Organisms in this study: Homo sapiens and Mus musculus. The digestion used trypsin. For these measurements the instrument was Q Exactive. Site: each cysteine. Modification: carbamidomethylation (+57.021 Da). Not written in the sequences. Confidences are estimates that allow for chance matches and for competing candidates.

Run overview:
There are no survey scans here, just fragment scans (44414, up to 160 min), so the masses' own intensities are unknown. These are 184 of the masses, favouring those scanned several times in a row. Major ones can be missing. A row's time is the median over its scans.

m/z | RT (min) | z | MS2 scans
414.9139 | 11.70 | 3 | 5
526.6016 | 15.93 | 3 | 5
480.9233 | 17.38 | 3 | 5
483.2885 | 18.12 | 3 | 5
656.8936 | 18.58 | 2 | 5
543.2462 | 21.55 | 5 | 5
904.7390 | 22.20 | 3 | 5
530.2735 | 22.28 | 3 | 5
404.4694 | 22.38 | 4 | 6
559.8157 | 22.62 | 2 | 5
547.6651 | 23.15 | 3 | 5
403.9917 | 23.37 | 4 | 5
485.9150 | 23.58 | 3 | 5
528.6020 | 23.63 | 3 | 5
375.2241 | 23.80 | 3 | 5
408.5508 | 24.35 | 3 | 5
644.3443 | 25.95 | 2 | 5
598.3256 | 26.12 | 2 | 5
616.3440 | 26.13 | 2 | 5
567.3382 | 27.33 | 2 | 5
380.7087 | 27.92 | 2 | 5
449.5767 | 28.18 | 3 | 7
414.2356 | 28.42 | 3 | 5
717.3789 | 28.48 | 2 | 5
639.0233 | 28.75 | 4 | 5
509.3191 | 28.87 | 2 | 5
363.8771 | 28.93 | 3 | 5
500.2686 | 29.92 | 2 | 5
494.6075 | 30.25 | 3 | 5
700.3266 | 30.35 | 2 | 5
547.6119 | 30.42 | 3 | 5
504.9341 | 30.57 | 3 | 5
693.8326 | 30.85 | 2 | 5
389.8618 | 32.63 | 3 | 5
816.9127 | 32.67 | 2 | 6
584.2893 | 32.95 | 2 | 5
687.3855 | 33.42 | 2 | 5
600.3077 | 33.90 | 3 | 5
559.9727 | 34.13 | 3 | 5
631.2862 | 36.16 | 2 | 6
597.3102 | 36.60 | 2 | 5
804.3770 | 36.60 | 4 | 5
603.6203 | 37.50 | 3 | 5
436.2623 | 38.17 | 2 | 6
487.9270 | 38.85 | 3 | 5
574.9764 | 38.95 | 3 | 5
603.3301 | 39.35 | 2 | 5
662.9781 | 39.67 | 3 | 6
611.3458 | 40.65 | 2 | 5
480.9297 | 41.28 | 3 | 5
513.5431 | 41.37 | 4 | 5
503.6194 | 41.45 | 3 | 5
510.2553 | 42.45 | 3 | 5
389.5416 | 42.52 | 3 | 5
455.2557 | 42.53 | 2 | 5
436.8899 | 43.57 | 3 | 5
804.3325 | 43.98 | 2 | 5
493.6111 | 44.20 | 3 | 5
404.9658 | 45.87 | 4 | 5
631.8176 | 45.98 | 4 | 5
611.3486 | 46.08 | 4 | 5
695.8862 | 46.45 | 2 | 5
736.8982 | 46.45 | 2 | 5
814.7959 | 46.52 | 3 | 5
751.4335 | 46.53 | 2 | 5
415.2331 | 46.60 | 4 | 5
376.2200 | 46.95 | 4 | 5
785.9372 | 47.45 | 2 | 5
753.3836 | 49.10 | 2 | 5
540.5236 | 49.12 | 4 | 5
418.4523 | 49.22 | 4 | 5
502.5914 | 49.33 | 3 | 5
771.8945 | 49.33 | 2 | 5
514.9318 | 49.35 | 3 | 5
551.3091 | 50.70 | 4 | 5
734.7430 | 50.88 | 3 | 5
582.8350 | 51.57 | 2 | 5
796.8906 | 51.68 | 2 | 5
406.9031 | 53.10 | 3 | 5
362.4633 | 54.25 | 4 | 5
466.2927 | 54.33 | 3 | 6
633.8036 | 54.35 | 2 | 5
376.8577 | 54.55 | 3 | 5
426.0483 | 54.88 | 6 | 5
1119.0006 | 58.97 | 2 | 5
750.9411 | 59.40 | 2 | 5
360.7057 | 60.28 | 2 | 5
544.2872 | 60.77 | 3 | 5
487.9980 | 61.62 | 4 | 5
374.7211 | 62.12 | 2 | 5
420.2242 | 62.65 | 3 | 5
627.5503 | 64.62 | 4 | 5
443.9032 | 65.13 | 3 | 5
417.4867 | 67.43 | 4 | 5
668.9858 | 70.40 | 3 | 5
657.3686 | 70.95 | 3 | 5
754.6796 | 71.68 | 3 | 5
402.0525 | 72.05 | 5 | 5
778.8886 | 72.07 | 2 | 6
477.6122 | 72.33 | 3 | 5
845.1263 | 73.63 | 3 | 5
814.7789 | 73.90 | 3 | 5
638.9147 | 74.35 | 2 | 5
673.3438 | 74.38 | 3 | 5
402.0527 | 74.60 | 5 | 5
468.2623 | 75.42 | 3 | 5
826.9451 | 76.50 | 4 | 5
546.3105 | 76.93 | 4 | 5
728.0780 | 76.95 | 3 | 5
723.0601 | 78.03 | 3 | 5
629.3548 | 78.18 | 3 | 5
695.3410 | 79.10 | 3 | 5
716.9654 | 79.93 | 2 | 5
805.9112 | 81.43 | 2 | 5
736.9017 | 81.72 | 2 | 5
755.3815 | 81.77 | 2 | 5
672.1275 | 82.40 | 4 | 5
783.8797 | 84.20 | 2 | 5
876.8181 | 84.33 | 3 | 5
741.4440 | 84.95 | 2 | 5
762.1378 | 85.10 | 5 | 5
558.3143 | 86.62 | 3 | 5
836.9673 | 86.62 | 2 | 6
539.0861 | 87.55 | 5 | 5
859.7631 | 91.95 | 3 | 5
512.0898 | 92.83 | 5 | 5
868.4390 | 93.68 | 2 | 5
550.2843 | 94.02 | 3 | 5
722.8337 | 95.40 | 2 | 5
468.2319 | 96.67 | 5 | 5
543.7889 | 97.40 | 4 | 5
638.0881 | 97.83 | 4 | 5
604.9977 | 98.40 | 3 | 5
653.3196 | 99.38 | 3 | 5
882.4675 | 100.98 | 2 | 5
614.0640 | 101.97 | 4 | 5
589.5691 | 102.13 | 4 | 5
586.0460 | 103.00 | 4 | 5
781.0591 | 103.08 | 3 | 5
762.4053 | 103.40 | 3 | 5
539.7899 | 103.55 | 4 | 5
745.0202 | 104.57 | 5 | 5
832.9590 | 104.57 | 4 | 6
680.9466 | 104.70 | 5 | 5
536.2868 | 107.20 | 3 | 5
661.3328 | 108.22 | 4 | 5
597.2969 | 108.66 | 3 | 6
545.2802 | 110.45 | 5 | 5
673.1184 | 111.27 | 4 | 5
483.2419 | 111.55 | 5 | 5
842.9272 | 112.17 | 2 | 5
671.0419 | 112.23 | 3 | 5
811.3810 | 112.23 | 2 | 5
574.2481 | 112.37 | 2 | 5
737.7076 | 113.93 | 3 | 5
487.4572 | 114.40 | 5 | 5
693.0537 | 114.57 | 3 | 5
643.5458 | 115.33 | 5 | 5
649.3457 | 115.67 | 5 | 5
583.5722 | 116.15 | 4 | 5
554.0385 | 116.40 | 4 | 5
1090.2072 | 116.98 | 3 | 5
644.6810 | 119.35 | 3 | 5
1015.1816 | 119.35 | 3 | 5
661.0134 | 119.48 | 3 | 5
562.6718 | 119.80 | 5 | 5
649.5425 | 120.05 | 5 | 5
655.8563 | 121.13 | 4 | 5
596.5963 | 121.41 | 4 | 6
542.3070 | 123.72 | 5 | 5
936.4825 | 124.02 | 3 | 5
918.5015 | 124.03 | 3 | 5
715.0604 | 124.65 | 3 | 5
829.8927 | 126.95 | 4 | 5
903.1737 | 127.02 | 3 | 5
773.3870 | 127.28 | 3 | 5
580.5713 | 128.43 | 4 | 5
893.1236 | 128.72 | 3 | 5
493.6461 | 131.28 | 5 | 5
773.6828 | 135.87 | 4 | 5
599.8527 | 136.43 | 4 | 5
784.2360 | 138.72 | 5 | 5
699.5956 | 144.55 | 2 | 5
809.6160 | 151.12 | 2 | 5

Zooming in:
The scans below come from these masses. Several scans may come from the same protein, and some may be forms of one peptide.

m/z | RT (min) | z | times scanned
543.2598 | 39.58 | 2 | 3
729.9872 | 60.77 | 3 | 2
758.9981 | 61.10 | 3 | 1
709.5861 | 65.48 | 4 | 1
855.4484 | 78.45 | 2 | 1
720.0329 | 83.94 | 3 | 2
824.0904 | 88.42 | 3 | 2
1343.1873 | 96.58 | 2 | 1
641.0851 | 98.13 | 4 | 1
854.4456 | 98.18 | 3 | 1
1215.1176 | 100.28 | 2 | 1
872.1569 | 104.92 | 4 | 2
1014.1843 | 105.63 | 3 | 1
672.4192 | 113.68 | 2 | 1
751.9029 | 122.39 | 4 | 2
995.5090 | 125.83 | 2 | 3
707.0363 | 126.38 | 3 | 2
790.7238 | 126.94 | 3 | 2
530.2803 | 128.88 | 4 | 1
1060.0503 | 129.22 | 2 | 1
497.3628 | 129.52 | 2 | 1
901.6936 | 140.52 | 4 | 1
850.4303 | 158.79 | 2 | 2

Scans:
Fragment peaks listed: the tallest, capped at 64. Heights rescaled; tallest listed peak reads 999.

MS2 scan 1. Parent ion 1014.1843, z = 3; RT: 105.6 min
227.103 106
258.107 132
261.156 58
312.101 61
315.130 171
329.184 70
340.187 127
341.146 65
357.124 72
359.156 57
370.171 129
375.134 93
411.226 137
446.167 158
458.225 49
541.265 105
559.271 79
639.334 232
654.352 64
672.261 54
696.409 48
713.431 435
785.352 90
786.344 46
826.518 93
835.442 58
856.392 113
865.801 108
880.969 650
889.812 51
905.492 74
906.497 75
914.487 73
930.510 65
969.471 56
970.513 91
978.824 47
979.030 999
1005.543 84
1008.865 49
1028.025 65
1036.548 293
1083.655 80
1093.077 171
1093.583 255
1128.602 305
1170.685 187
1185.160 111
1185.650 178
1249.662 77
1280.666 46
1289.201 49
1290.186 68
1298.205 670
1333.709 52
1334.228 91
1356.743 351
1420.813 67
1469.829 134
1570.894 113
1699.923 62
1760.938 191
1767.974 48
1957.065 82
Peptide candidates:
1. MGGEAPELALDPVPQDASTKKLSECLKR (probable)
What each peak is: 227.103 int(PE); 258.107 int(GEA); 315.130 int(QDA); 340.187 int(PEL); 341.146 int(PQD); 357.124 b4-H2O; 375.134 b4; 411.226 int(APEL); 446.167 b5; 639.334 int(PELALD); 672.261 b7; 785.352 b8; 856.392 b9; 880.969 y15++; 905.492 y7; 906.497 y7 13C; 930.510 y16++; 969.471 b10; 970.513 y17-NH3++; 979.030 y17++; 1028.025 y18-NH3++; 1036.548 y18++; 1093.077 y19++; 1093.583 y19++ 13C; 1128.602 y20++; 1185.160 y21++; 1249.662 y22++; 1289.201 y23-H2O++; 1298.205 y23++; 1333.709 y24++; 1420.813 y12; 1760.938 y15; 1957.065 y17

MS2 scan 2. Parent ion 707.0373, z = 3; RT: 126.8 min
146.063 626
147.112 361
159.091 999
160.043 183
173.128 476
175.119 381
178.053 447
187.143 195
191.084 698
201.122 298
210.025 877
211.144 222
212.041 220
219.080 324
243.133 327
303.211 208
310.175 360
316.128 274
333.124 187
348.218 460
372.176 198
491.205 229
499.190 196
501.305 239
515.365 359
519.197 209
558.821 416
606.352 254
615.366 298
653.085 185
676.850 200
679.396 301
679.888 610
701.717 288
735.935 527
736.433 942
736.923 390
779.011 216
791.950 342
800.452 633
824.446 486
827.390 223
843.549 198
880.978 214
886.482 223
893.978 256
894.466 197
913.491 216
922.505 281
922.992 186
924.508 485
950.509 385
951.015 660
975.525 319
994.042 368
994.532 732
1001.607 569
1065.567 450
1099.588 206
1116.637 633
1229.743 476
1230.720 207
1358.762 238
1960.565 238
Peptide candidates:
1. MSGGWELELN(+0.98)GTEAKLVRK (probable)
What each peak is: 147.112 y1; 159.091 imm. W; 191.084 a2; 219.080 b2; 243.133 int(EL); 303.211 y2; 316.128 int(WE); 333.124 b4; 372.176 int(ELE); 491.205 a5; 501.305 y9++; 515.365 y4; 519.197 b5; 558.821 y10++; 606.352 y11-H2O++; 615.366 y11++; 679.888 y12++; 736.433 y13++; 791.950 y14-H2O++; 843.549 y7; 893.978 y15++; 913.491 y16-H2O++; 922.505 y16++; 951.015 y17++; 994.532 y18++; 1001.607 y9; 1116.637 y10; 1229.743 y11; 1358.762 y12

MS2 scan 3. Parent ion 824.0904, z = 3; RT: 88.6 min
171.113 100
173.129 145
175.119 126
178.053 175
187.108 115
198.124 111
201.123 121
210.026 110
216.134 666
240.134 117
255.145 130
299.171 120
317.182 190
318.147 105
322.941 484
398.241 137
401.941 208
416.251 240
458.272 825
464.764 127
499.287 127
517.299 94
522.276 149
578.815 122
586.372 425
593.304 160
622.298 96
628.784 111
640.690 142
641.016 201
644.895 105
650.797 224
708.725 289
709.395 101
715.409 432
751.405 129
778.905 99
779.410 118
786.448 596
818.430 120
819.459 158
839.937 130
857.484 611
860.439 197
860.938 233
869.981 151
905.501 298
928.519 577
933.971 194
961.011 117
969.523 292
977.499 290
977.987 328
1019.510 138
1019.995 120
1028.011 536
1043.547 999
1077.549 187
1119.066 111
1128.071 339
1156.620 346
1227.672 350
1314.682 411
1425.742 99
Peptide candidates:
1. SKTVTSFYNQSAIDAAAEKPSVR (confident)
What each peak is: 173.129 int(TV-CO); 175.119 y1; 187.108 int(SV); 198.124 b2-H2O; 201.123 int(TV); 216.134 b2; 299.171 b3-H2O; 317.182 b3; 398.241 b4-H2O; 416.251 b4; 458.272 y4; 464.764 y9++; 499.287 b5-H2O; 517.299 b5; 522.276 y10++; 578.815 y11++; 586.372 y5; 622.298 b11++; 715.409 y6; 751.405 b7; 778.905 y15++; 779.410 y15++ 13C; 786.448 y7; 857.484 y8; 860.439 y16++; 860.938 y16++ 13C; 928.519 y9; 933.971 y17++; 1028.011 y19++; 1043.547 y10; 1077.549 y20++; 1119.066 y21-H2O++; 1128.071 y21++; 1227.672 y12; 1425.742 y14-NH3

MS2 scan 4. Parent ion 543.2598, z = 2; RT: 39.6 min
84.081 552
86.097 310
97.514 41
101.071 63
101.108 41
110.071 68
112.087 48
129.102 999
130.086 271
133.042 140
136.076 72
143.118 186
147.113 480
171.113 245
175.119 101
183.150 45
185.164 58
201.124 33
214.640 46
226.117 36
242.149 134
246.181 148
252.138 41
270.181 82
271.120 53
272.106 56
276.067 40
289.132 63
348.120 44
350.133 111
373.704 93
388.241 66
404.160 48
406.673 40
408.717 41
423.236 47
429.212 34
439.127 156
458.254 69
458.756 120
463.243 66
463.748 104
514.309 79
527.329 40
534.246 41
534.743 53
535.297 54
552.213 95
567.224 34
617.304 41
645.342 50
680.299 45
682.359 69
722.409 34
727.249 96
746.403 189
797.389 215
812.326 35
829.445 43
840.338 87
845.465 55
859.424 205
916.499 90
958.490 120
Peptide candidates:
1. CKDCYLVK (confident)
What each peak is: 84.081 imm. K-NH3; 86.097 imm. L/I; 101.108 imm. K; 129.102 y1-H2O; 130.086 y1-NH3; 133.042 a1; 136.076 imm. Y; 147.113 y1; 246.181 y2; 271.120 b2-H2O; 272.106 b2-NH3; 289.132 b2; 404.160 b3; 439.127 int(DCY); 463.243 y7++; 534.743 precursor-NH3++; 552.213 int(DCYL); 567.224 int(KDCY); 682.359 y5; 727.249 b5; 797.389 y6; 840.338 b6

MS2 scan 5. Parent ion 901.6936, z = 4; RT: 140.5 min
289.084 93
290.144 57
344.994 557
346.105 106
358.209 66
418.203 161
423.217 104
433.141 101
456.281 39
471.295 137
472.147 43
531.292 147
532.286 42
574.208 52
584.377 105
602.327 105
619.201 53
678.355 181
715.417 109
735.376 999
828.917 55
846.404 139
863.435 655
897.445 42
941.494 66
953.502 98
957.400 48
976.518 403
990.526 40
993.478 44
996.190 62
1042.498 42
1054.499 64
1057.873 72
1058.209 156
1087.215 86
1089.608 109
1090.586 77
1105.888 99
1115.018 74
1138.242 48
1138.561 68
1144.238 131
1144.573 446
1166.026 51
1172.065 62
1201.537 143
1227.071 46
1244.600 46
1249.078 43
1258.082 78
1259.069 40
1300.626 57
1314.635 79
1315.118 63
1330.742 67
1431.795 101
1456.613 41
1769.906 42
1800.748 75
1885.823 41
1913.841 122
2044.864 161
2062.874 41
Peptide candidates:
1. (+42.01)-MDGSGEQPRGGGPTSSEQIMKTGALLLQGFIQDR (confident)
What each peak is: 289.084 b2; 290.144 y2; 346.105 b3; 358.209 int(KTGA); 418.203 y3; 423.217 y7-H2O++; 433.141 b4; 472.147 b5-H2O; 531.292 y4; 619.201 b6; 678.355 y5; 735.376 y6; 846.404 y7-NH3; 863.435 y7; 897.445 precursor-NH3++++; 957.400 b19++; 976.518 y8; 1057.873 y30+++; 1058.209 y30+++ 13C; 1089.608 y9; 1105.888 y32+++; 1144.238 y33+++; 1144.573 y33+++ 13C; 1166.026 b23++; 1201.537 b24++; 1249.078 b25-H2O++; 1258.082 b25++; 1314.635 b26++; 1330.742 y12; 1431.795 y13; 1456.613 b15; 1800.748 b18; 1885.823 a19; 1913.841 b19; 2044.864 b20

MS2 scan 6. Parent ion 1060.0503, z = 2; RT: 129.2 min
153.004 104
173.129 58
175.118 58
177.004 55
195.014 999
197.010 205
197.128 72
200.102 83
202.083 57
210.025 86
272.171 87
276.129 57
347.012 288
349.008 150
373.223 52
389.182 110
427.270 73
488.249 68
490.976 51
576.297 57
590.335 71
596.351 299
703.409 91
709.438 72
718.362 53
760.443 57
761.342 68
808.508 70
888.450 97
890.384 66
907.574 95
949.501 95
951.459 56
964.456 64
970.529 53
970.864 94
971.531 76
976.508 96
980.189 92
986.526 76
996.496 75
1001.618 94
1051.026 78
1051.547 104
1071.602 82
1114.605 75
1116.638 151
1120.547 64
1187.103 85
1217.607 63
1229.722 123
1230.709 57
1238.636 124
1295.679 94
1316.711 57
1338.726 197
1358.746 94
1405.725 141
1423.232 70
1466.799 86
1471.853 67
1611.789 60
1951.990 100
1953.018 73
The same neutral mass as scan 2, in a different charge state, but 2 min later. Recurring here: that scan's y9, y10, y11 and y12.
Peptide candidates:
1. MSGGWELELN(+0.98)GTEAKLVRK (probable)
What each peak is: 761.342 b7; 890.384 b8; 1001.618 y9; 1051.026 precursor-H2O++; 1051.547 precursor-NH3++; 1116.638 y10; 1229.722 y11; 1358.746 y12; 1471.853 y13

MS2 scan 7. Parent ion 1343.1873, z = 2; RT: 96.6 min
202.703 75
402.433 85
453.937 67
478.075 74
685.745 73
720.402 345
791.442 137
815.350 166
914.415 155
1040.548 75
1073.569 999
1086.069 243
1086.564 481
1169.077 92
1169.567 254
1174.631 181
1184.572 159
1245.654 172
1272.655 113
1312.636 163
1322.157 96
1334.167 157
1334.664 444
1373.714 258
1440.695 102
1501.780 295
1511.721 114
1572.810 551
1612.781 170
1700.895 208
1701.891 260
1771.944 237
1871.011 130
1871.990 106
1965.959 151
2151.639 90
Peptide candidates:
1. AAGVTDGNEVAKAQQATPGGAAPTIFSR (probable)
What each peak is: 720.402 y6; 791.442 y7; 815.350 b9; 914.415 b10; 1073.569 y11; 1086.069 y22++; 1086.564 y22++ 13C; 1174.631 y12; 1184.572 b13; 1245.654 y13; 1312.636 b14; 1334.167 precursor-H2O++; 1334.664 precursor-NH3++; 1373.714 y14; 1440.695 b15; 1501.780 y15; 1511.721 b16; 1572.810 y16; 1612.781 b17; 1700.895 y17; 1701.891 y17 13C; 1771.944 y18; 1871.011 y19; 1965.959 b22

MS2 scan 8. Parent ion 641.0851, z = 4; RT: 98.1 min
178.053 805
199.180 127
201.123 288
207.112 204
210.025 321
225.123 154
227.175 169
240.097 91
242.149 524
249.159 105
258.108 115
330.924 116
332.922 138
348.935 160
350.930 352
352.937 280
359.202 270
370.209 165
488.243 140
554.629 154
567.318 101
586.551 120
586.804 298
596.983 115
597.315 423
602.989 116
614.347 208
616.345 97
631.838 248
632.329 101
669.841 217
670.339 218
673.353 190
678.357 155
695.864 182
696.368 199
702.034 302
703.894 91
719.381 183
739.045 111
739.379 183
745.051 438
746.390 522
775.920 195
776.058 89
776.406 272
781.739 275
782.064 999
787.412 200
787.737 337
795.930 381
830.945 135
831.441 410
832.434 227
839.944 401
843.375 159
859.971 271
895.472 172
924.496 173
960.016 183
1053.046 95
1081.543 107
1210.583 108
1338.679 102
Peptide candidates:
1. SLQEANAEKVTQEIVTERSVSSR (confident)
What each peak is: 201.123 b2; 567.318 y10++; 631.838 y11++; 678.357 y18+++; 695.864 y12++; 696.368 y12++ 13C; 702.034 y19+++; 745.051 y20+++; 746.390 y13++; 787.412 y14-NH3++; 787.737 y21+++; 795.930 y14++; 843.375 b8; 859.971 y15++; 924.496 y16++; 960.016 y17++
Another precursor seems to contribute: IQQLVKEFFNGKEPSR/3 at m/z 640.68, with 242.149 b2; 359.202 y3; 370.209 b3; 488.243 y4; 616.345 y5; 1081.543 y9; 1210.583 y10; 1338.679 y11

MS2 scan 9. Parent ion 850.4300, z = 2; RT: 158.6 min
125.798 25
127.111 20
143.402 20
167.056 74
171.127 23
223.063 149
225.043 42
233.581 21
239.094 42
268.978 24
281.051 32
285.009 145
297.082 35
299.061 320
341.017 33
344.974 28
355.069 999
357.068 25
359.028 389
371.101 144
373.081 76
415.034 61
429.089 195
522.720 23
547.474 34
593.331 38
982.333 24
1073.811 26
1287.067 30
Peptide candidates: unidentified

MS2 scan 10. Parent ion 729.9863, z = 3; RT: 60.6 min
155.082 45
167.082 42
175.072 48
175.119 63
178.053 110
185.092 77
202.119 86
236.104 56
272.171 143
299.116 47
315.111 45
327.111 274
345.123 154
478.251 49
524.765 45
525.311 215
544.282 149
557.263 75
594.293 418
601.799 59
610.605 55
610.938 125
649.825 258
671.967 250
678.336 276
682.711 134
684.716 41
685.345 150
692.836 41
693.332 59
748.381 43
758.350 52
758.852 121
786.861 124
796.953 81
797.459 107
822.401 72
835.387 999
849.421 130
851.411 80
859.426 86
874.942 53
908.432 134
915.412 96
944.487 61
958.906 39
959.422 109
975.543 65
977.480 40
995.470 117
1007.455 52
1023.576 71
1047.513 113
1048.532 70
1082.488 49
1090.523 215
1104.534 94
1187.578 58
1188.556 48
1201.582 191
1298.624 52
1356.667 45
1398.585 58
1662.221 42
Peptide candidates:
1. SSPSCPGCGPPGPGAHCPGVPR (confident)
What each peak is: 155.082 int(PG); 167.082 int(SP-H2O); 175.072 b2; 175.119 y1; 185.092 int(SP); 272.171 y2; 315.111 int(CPG); 327.111 int(PSC-H2O); 345.123 int(PSC); 525.311 y5; 649.825 y13++; 671.967 y20+++; 678.336 y14++; 685.345 y6; 758.350 y15++; 786.861 y16++; 822.401 y7; 835.387 y17++; 915.412 y18++; 1007.455 y20++; 1047.513 y10; 1104.534 y11; 1201.582 y12

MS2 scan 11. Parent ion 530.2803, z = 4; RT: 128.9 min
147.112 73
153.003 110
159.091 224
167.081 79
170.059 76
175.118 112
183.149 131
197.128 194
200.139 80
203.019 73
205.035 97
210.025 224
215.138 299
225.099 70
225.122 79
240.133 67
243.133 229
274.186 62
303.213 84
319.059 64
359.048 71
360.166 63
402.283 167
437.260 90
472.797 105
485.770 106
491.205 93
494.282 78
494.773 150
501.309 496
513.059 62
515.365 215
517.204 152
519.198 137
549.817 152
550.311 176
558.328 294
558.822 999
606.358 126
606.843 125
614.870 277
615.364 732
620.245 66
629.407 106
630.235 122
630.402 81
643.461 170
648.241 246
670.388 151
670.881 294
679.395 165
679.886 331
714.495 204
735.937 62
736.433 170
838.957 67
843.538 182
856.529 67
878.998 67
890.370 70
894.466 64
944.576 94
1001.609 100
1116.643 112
Against scan 2, this peptide measures about 1.00 Da lighter. Shared peaks include scan 2's b5, y1, y2, y4, y7, y9 and y9++. Shifted by that mass, divided by the ion's charge: that scan's y10++ to 558.328, y11++ to 614.870, y12++ to 679.395, y13++ to 735.937.
Peptide candidates:
1. MSGGWELELNGTEAKLVRK (confident)
What each peak is: 147.112 y1; 159.091 imm. W; 200.139 int(AK); 215.138 int(EL-CO); 225.122 int(EL-H2O); 243.133 int(EL); 303.213 y2; 402.283 y3; 472.797 y8++; 491.205 a5; 501.309 y9++; 515.365 y4; 519.198 b5; 549.817 y10-NH3++; 558.328 y10++; 606.358 y11-NH3++; 614.870 y11++; 620.245 a6; 630.235 b6-H2O; 643.461 y5; 648.241 b6; 670.388 y12-H2O++; 670.881 y12-NH3++; 679.395 y12++; 714.495 y6; 735.937 y13++; 843.538 y7; 890.370 b8; 944.576 y8; 1001.609 y9

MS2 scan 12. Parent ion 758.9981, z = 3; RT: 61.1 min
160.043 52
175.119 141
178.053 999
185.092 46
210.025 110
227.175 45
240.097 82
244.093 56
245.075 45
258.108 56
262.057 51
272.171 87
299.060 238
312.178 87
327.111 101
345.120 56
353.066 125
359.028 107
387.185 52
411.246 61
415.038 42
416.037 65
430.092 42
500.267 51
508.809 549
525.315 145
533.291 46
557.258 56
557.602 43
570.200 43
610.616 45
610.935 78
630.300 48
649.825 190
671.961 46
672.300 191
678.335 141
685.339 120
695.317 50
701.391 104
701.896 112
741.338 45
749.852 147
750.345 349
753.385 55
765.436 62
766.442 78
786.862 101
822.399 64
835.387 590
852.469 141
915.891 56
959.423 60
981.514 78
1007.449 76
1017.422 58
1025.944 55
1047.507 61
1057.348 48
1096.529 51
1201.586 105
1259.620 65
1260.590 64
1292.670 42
Compared with scan 10, this peptide measures about 87.04 Da heavier. Recurring here: scan 10's y10, y12, y13++, y14++, y16++, y17++, y20++ and y20+++.
Peptide candidates:
1. SSSPSCPGCGPPGPGAHCPGVPR (confident)
What each peak is: 175.119 y1; 244.093 b3-H2O; 272.171 y2; 327.111 int(PSC-H2O); 345.120 int(PSC); 525.315 y5; 649.825 y13++; 671.961 y20+++; 678.335 y14++; 685.339 y6; 786.862 y16++; 822.399 y7; 835.387 y17++; 1007.449 y20++; 1047.507 y10; 1201.586 y12

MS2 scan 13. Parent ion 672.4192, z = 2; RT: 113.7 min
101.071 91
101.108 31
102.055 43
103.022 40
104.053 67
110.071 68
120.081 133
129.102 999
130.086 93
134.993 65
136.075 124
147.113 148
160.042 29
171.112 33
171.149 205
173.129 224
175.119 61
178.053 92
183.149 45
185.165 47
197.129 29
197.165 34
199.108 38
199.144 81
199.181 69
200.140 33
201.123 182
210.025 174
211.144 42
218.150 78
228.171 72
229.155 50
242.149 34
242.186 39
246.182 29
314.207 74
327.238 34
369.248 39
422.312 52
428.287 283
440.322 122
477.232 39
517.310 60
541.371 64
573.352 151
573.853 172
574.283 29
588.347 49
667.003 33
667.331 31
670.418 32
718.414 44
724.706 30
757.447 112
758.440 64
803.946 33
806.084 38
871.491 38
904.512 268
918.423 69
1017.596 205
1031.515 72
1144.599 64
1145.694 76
Peptide candidates:
1. VVKLFSELPLAK (confident)
What each peak is: 101.108 imm. K; 102.055 imm. E; 120.081 imm. F; 129.102 y1-H2O; 130.086 y1-NH3; 147.113 y1; 171.149 a2; 199.144 b2; 200.140 y2-H2O; 201.123 y2-NH3; 218.150 y2; 314.207 y3-NH3; 327.238 b3; 422.312 b4-H2O; 428.287 y4; 440.322 b4; 477.232 int(LFSE); 541.371 y5; 573.352 y10++; 573.853 y10++ 13C; 670.418 y6; 757.447 y7; 904.512 y8; 1017.596 y9; 1145.694 y10

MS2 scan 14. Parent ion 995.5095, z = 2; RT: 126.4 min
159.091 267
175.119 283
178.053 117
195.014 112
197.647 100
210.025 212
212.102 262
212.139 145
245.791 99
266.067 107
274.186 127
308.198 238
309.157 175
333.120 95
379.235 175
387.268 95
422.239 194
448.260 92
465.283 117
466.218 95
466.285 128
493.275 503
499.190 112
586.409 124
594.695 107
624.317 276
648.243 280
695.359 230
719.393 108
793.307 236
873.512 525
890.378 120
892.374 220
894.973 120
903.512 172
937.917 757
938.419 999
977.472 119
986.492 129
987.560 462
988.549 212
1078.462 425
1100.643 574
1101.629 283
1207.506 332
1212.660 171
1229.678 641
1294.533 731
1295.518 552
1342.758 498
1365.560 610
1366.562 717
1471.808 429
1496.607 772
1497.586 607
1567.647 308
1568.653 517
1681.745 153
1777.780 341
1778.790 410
Relative to scan 11, the neutral mass is about 128.09 Da lighter. Shared peaks include scan 11's b6 and b8. Moved by the same mass: that scan's y2 to 175.119 (y1 here), y4 to 387.268 (y3 here), y6 to 586.409 (y5 here), y9 to 873.512 (y8 here).
Peptide candidates:
1. MSGGWELELNGTEAKLVR (confident)
What each peak is: 159.091 imm. W; 175.119 y1; 274.186 y2; 333.120 b4; 387.268 y3; 586.409 y5; 648.243 b6; 873.512 y8; 890.378 b8; 986.492 precursor-H2O++; 987.560 y9; 1100.643 y10; 1212.660 y11-NH3; 1229.678 y11; 1342.758 y12; 1471.808 y13
Another precursor seems to contribute: GGPPLAMASEWVNCSCPR/2 at m/z 994.94, with 212.102 b3; 309.157 b4; 422.239 b5; 493.275 b6; 624.317 b7; 793.307 y6; 892.374 y7; 1294.533 y10; 1365.560 y11; 1496.607 y12; 1567.647 y13; 1777.780 y15

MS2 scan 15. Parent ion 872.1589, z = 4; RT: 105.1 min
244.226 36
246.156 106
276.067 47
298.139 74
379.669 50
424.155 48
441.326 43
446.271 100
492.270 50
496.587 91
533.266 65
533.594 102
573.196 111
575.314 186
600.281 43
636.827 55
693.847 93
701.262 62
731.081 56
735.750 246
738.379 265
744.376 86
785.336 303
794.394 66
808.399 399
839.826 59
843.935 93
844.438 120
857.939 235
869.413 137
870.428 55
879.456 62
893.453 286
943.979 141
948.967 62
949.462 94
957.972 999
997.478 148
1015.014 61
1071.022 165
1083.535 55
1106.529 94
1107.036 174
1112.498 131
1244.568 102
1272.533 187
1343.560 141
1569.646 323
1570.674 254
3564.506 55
Peptide candidates: no confident match

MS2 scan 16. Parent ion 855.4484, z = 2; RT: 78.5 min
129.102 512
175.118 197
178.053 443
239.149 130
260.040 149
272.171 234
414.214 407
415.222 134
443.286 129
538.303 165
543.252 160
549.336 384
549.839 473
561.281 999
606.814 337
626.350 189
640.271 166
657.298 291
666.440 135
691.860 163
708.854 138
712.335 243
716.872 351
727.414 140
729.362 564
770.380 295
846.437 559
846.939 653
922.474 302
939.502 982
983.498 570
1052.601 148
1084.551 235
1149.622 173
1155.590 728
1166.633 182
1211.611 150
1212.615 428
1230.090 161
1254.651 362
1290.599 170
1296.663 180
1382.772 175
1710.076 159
Peptide candidates:
1. QAQKVATPLPDPMASR (probable)
What each peak is: 175.118 y1; 538.303 b5-NH3; 561.281 y5; 626.350 b6; 727.414 b7; 846.437 precursor-H2O++; 846.939 precursor-NH3++; 983.498 y9; 1084.551 y10; 1149.622 b11; 1155.590 y11; 1254.651 y12; 1382.772 y13
Another precursor seems to contribute: YLHENLPIPQRNTN/2 at m/z 854.94, with 414.214 b3; 657.298 b5; 729.362 y6; 770.380 b6; 939.502 y8; 1166.633 y10

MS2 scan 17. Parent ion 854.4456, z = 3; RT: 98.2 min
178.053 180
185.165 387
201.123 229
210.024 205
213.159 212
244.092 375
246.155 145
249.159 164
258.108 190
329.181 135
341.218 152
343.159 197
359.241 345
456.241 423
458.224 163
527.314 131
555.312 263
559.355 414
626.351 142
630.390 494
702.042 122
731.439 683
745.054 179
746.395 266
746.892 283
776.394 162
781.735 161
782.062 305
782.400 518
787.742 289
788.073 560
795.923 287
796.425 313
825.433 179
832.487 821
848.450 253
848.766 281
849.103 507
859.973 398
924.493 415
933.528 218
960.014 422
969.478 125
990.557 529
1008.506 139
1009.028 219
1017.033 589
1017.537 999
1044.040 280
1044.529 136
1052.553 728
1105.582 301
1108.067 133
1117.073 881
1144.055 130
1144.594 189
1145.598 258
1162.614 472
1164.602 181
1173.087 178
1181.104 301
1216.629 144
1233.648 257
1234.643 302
Same neutral mass as scan 8, at another charge and at about the same time. Shared peaks include scan 8's b2, y13++, y14++, y15++, y16++, y17++, y20+++ and y21+++.
Peptide candidates:
1. SLQEANAEKVTQEIVTERSVSSR (probable)
What each peak is: 201.123 b2; 329.181 b3; 458.224 b4; 745.054 y20+++; 746.395 y13++; 746.892 y13++ 13C; 787.742 y21+++; 788.073 y21+++ 13C; 795.923 y14++; 796.425 y14++ 13C; 825.433 y22+++; 848.766 precursor-NH3+++; 849.103 precursor-NH3+++ 13C; 859.973 y15++; 924.493 y16++; 960.014 y17++; 1017.033 y18++; 1017.537 y18++ 13C; 1044.040 y19-NH3++; 1052.553 y19++; 1108.067 y20-H2O++; 1117.073 y20++; 1181.104 y21++

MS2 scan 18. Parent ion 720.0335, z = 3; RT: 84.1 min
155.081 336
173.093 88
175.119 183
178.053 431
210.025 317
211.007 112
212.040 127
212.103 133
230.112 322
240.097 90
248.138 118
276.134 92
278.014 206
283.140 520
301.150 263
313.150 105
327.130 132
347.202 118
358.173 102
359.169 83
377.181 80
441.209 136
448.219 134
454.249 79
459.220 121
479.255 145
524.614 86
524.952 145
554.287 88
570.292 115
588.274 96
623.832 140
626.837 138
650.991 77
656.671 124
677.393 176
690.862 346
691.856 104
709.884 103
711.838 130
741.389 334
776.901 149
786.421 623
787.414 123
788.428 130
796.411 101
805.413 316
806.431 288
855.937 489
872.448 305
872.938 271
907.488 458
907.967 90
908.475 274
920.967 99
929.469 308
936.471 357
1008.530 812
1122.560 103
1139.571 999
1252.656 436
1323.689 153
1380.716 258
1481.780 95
Peptide candidates:
1. ATQFTGATGAIMTTETTKTAR (confident)
What each peak is: 155.081 b2-H2O; 173.093 b2; 175.119 y1; 212.103 int(TQ-H2O); 230.112 int(TQ); 248.138 int(QF-CO); 276.134 int(QF); 283.140 b3-H2O; 301.150 b3; 347.202 y3; 359.169 int(TQF-H2O); 377.181 int(TQF); 448.219 b4; 454.249 y8++; 570.292 y10++; 588.274 b6-H2O; 626.837 y11++; 677.393 y6; 690.862 y13++; 741.389 y14++; 776.901 y15++; 788.428 y7-H2O; 796.411 y16-H2O++; 805.413 y16++; 806.431 y7; 855.937 y17++; 907.488 y8; 920.967 y18-NH3++; 929.469 y18++; 1008.530 y9; 1122.560 y10-NH3; 1139.571 y10; 1252.656 y11; 1323.689 y12; 1380.716 y13; 1481.780 y14

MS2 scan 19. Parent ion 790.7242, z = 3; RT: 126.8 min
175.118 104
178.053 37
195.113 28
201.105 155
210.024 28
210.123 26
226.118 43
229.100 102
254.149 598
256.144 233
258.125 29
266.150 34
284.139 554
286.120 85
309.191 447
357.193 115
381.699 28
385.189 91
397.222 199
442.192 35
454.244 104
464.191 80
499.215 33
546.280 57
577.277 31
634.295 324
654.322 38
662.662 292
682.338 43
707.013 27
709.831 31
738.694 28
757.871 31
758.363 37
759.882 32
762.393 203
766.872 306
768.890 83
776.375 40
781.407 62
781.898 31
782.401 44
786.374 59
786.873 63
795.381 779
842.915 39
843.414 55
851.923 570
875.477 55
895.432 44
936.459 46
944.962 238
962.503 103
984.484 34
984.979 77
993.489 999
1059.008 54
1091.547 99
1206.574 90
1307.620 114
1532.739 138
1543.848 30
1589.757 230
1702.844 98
Peptide candidates:
1. VGPMPWLGPQTDESIKGLCER (confident)
What each peak is: 175.118 y1; 201.105 int(PM-CO); 226.118 int(PQ); 229.100 int(PM); 254.149 b3; 256.144 int(PW-CO); 284.139 int(PW); 286.120 int(GPM); 357.193 a4; 381.699 y6++; 385.189 b4; 397.222 int(PWL); 442.192 int(PQTD); 454.244 int(PWLG); 464.191 y3; 546.280 y9++; 577.277 y4; 634.295 y5; 654.322 y11++; 682.338 int(PMPWLG); 709.831 y12-NH3++; 738.694 y19+++; 757.871 y13-H2O++; 758.363 y13-NH3++; 762.393 y6; 766.872 y13++; 781.407 b7; 786.374 y14-H2O++; 786.873 y14-NH3++; 795.381 y14++; 842.915 y15-H2O++; 843.414 y15-NH3++; 851.923 y15++; 875.477 y7; 936.459 y16-NH3++; 944.962 y16++; 962.503 y8; 984.484 y17-H2O++; 984.979 y17-NH3++; 993.489 y17++; 1059.008 y18++; 1091.547 y9; 1206.574 y10; 1307.620 y11; 1532.739 y13; 1589.757 y14; 1702.844 y15

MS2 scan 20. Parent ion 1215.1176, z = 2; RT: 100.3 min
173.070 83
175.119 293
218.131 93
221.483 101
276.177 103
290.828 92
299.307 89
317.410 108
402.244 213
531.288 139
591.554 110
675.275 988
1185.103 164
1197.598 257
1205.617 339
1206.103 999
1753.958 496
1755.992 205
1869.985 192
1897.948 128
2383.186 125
Peptide candidates: no peptide assigned

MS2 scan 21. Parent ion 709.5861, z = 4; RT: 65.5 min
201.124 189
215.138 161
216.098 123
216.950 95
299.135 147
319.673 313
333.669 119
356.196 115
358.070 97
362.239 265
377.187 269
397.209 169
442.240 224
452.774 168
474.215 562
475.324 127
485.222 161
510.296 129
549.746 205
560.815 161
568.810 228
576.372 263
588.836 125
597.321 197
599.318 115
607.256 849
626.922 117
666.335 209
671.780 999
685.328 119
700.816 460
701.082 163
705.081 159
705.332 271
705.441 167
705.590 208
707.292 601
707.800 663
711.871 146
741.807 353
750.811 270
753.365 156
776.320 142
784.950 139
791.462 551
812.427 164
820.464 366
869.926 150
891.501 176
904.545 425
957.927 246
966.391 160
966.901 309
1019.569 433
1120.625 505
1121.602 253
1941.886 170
Peptide candidates:
1. GLRDSHSSEEDEASSQTDLSQTISKK (confident)
What each peak is: 201.124 int(LS); 215.138 int(TI); 216.098 int(SQ); 333.669 b6++; 362.239 y3; 377.187 b7++; 442.240 b4; 452.774 y8++; 475.324 y4; 485.222 b9++; 510.296 y9++; 549.746 b10++; 560.815 y10++; 576.372 y5; 607.256 b11++; 666.335 b6; 671.780 b12++; 705.081 precursor-H2O++++; 705.332 precursor-NH3++++; 707.292 b13++; 707.800 b13++ 13C; 711.871 y13++; 741.807 b14-H2O++; 750.811 b14++; 753.365 b7; 791.462 y7; 904.545 y8; 966.391 b18++; 1019.569 y9; 1120.625 y10

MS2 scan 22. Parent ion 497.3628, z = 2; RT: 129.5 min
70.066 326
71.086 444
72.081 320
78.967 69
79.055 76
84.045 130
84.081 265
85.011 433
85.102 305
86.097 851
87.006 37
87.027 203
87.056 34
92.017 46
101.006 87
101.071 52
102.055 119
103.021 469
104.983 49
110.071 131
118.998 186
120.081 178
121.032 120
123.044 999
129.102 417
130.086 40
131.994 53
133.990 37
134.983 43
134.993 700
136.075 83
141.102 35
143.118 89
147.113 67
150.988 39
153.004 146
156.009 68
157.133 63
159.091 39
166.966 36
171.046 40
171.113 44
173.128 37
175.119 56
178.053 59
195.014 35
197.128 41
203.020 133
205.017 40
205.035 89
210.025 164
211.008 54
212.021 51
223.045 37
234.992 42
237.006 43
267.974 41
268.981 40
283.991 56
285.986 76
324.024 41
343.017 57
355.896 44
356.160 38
Peptide candidates: unassigned

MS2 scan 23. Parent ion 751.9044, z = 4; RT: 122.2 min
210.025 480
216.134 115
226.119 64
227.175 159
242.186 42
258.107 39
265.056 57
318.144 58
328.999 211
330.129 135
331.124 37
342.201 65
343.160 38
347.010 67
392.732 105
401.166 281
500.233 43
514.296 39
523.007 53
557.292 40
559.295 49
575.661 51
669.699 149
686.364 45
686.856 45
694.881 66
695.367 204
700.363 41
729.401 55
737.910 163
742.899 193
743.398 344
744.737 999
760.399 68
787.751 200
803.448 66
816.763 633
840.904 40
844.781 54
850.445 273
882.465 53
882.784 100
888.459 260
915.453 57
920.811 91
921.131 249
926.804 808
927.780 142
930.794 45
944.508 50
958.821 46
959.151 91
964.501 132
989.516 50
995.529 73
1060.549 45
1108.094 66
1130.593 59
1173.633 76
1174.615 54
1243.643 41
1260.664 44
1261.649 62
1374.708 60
Peptide candidates: unknown

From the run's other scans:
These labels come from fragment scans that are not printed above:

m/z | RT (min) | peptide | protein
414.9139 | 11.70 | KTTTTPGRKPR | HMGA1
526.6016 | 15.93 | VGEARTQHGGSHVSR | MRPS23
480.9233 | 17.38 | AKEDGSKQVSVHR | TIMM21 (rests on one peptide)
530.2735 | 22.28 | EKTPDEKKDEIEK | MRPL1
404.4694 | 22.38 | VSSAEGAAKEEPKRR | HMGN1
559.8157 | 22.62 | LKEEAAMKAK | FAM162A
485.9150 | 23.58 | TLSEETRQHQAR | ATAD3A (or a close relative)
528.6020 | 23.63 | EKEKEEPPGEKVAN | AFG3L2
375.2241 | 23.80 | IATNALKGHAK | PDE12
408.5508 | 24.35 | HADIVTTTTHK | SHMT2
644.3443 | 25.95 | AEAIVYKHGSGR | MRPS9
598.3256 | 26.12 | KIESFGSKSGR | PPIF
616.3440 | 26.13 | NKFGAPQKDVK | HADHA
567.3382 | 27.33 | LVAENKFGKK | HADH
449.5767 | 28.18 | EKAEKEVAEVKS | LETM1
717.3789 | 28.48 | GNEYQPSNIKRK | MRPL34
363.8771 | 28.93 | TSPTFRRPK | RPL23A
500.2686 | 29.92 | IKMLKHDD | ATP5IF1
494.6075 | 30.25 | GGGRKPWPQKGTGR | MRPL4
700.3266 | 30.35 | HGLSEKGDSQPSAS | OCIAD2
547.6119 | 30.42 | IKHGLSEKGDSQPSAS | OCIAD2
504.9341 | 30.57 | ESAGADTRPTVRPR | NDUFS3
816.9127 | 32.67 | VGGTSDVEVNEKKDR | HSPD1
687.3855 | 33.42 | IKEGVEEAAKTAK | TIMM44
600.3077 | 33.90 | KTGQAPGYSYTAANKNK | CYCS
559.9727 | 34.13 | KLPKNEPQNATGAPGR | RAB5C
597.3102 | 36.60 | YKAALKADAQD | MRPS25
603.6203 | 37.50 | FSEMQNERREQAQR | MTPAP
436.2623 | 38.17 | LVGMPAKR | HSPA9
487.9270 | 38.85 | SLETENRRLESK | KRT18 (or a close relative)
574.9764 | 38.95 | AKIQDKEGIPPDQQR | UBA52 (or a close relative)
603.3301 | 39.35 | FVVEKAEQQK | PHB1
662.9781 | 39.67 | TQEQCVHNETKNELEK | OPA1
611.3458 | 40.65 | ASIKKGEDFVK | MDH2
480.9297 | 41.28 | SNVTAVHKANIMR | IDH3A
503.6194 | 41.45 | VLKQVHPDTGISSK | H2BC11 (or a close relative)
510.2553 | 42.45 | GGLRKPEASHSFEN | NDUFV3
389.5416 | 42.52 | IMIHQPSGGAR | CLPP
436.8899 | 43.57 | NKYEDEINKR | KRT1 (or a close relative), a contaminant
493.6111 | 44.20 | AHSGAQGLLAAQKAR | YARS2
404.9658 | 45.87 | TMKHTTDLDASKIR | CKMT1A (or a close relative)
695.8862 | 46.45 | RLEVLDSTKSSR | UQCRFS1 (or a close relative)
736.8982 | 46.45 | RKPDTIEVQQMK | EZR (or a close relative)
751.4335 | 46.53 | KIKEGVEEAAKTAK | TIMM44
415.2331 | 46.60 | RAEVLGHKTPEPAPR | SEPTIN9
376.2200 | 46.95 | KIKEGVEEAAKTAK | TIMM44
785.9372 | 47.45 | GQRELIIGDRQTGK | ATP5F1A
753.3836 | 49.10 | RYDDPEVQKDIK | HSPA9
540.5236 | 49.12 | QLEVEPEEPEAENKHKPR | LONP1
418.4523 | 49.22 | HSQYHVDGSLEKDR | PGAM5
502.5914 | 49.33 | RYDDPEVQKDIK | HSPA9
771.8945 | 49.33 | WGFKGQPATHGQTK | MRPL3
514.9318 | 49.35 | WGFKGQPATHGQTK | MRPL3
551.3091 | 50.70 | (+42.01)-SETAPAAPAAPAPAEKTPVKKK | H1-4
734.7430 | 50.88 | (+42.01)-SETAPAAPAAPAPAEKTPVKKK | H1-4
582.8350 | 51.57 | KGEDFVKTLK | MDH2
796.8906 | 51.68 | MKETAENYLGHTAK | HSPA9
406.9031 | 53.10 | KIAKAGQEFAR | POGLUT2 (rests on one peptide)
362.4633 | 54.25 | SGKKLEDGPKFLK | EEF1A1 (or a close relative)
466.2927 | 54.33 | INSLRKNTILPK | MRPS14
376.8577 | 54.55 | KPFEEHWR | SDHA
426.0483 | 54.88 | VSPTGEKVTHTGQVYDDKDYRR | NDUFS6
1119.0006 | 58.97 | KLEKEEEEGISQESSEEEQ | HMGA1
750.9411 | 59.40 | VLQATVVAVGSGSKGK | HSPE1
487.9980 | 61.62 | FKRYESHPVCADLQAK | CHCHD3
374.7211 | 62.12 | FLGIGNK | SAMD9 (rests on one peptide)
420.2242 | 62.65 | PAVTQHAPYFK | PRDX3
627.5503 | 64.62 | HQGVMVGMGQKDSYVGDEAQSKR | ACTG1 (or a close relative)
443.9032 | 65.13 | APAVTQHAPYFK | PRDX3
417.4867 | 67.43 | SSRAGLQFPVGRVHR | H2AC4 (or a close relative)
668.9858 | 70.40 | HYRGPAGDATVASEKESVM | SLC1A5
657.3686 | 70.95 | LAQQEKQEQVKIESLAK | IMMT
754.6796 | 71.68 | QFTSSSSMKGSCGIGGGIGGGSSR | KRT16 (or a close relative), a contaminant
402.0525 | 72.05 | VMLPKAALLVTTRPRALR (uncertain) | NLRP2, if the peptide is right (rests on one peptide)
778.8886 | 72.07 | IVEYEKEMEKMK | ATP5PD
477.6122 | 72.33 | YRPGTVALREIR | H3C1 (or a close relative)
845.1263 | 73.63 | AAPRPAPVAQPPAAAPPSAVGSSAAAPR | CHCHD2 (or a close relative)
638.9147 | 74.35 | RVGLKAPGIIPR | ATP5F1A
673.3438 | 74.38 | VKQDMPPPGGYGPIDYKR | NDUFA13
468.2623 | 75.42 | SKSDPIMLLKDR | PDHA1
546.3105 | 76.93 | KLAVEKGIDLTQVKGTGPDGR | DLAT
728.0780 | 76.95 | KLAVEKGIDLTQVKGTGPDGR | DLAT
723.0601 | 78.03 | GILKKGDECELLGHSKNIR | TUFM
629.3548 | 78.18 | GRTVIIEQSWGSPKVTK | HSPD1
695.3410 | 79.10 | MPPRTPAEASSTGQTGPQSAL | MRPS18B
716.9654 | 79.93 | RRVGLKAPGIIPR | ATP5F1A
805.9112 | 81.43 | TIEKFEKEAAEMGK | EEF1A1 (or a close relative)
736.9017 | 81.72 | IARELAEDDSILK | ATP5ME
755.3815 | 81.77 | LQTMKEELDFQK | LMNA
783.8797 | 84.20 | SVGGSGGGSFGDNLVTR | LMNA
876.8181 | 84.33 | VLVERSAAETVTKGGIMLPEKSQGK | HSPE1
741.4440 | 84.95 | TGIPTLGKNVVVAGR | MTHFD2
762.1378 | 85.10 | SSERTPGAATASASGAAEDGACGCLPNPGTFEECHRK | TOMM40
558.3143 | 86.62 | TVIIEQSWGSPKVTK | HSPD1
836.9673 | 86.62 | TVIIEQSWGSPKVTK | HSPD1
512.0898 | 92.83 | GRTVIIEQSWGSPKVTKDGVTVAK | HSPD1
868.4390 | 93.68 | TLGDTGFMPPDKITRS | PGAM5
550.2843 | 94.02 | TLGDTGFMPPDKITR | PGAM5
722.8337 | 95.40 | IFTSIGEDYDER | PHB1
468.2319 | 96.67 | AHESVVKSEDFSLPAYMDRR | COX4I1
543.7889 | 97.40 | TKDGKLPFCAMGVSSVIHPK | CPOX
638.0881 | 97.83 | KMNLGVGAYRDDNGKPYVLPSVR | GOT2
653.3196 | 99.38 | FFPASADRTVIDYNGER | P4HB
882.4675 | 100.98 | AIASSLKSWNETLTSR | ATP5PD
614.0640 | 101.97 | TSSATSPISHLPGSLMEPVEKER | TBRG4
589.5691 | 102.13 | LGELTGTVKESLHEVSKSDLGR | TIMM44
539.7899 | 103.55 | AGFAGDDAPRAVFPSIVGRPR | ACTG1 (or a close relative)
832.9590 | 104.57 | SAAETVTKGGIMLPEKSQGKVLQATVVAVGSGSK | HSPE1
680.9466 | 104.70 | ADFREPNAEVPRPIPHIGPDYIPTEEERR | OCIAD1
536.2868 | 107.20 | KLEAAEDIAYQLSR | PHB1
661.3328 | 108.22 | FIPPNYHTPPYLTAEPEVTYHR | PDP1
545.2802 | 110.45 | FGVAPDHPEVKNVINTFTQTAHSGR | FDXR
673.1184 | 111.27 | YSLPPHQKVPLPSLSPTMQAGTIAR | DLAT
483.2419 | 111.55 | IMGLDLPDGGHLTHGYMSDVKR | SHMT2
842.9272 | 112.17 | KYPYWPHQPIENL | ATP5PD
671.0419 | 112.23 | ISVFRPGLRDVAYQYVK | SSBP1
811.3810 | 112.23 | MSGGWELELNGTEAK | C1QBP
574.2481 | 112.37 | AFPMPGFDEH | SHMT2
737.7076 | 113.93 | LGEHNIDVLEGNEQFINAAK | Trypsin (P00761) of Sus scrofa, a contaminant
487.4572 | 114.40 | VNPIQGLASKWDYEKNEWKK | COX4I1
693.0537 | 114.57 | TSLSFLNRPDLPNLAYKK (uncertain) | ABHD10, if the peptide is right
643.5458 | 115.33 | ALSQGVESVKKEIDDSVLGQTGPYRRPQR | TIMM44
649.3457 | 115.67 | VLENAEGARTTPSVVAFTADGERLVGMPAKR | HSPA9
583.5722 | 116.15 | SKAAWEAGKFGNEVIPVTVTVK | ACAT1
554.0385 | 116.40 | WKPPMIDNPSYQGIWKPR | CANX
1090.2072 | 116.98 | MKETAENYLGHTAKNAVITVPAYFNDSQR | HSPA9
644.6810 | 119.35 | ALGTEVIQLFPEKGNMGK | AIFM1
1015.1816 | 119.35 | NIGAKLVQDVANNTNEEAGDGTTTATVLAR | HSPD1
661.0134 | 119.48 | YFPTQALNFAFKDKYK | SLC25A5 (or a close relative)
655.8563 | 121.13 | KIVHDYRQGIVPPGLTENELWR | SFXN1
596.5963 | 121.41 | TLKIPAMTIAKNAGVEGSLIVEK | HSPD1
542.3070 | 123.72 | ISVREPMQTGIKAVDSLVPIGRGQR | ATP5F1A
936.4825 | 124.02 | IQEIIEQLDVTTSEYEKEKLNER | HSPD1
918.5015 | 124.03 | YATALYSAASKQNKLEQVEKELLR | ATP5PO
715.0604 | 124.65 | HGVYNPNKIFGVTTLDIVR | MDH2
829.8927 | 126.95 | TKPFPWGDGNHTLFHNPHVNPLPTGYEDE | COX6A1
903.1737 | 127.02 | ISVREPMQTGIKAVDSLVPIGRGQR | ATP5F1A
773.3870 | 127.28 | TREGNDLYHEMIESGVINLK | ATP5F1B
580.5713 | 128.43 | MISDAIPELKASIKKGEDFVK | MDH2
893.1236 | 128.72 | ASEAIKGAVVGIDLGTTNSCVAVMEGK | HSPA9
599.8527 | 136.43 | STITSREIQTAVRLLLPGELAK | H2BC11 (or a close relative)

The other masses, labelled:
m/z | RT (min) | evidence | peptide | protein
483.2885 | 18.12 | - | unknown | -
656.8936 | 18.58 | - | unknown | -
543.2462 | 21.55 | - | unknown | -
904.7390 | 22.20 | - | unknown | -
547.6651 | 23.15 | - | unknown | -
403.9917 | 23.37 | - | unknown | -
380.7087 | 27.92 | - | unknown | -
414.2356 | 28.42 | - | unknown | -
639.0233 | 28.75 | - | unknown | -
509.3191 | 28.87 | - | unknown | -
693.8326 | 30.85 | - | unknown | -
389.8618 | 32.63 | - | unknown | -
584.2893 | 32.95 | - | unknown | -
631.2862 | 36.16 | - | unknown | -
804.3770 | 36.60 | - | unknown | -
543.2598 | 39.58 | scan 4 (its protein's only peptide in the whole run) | CKDCYLVK | MRPL36 (rests on one peptide)
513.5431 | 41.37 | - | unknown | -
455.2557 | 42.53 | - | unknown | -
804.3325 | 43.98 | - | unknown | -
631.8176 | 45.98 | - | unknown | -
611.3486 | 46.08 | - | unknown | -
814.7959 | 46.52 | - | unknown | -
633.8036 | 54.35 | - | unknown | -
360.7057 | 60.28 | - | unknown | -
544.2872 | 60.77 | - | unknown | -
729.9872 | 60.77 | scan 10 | SSPSCPGCGPPGPGAHCPGVPR | NT5DC2
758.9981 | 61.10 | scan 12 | SSSPSCPGCGPPGPGAHCPGVPR | NT5DC2
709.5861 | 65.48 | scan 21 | GLRDSHSSEEDEASSQTDLSQTISKK | TOR1AIP1
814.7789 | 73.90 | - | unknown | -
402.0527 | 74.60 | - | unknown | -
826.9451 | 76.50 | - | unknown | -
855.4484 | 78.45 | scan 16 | QAQKVATPLPDPMASR | DSG2
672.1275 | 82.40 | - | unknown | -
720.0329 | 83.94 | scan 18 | ATQFTGATGAIMTTETTKTAR | DSG2
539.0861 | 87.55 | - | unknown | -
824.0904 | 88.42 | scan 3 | SKTVTSFYNQSAIDAAAEKPSVR | BCKDK
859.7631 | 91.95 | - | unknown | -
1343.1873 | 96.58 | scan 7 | AAGVTDGNEVAKAQQATPGGAAPTIFSR | HINT2
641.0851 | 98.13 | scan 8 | SLQEANAEKVTQEIVTERSVSSR | DSG2
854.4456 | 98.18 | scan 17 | SLQEANAEKVTQEIVTERSVSSR | DSG2
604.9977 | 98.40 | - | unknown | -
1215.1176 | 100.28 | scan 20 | unknown | -
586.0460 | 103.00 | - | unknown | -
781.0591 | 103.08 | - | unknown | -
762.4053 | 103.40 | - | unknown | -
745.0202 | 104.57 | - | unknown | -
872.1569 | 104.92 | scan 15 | unknown | -
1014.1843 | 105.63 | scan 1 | MGGEAPELALDPVPQDASTKKLSECLKR | BAX
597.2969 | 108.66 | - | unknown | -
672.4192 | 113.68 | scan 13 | VVKLFSELPLAK | MRPS33
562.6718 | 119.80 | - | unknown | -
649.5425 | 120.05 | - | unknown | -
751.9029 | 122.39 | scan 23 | unknown | -
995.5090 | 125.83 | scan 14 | MSGGWELELNGTEAKLVR | C1QBP
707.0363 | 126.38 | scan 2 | MSGGWELELN(+0.98)GTEAKLVRK | C1QBP
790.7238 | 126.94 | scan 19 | VGPMPWLGPQTDESIKGLCER | FECH
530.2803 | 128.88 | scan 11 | MSGGWELELNGTEAKLVRK | C1QBP
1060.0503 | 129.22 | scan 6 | MSGGWELELN(+0.98)GTEAKLVRK | C1QBP
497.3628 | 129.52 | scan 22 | unknown | -
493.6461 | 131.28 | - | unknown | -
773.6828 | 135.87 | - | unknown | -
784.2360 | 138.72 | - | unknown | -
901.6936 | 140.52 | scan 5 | (+42.01)-MDGSGEQPRGGGPTSSEQIMKTGALLLQGFIQDR | BAX
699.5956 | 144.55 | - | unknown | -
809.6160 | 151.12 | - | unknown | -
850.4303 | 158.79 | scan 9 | unknown | -

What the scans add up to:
- Scans 1 and 5: 2 peptides of Apoptosis regulator BAX (BAX, Q07812). These scans cover residues 1-34 and 38-65 of its 192 residues.
- Scans 2, 6, 11 and 14: 2 peptides of Complement component 1 Q subcomponent-binding protein, mitochondrial (C1QBP, Q07021). These scans cover residues 105-123 of its 282 residues.
- Scans 8, 16, 17 and 18: 3 peptides of Desmoglein-2 (DSG2, Q14126). These scans cover residues 729-749 and 893-931 of its 1118 residues.
- Scans 10 and 12: 2 peptides of Isoform 2 of 5'-nucleotidase domain-containing protein 2 (NT5DC2, Q9H857-2). These scans cover residues 26-48 of its 557 residues.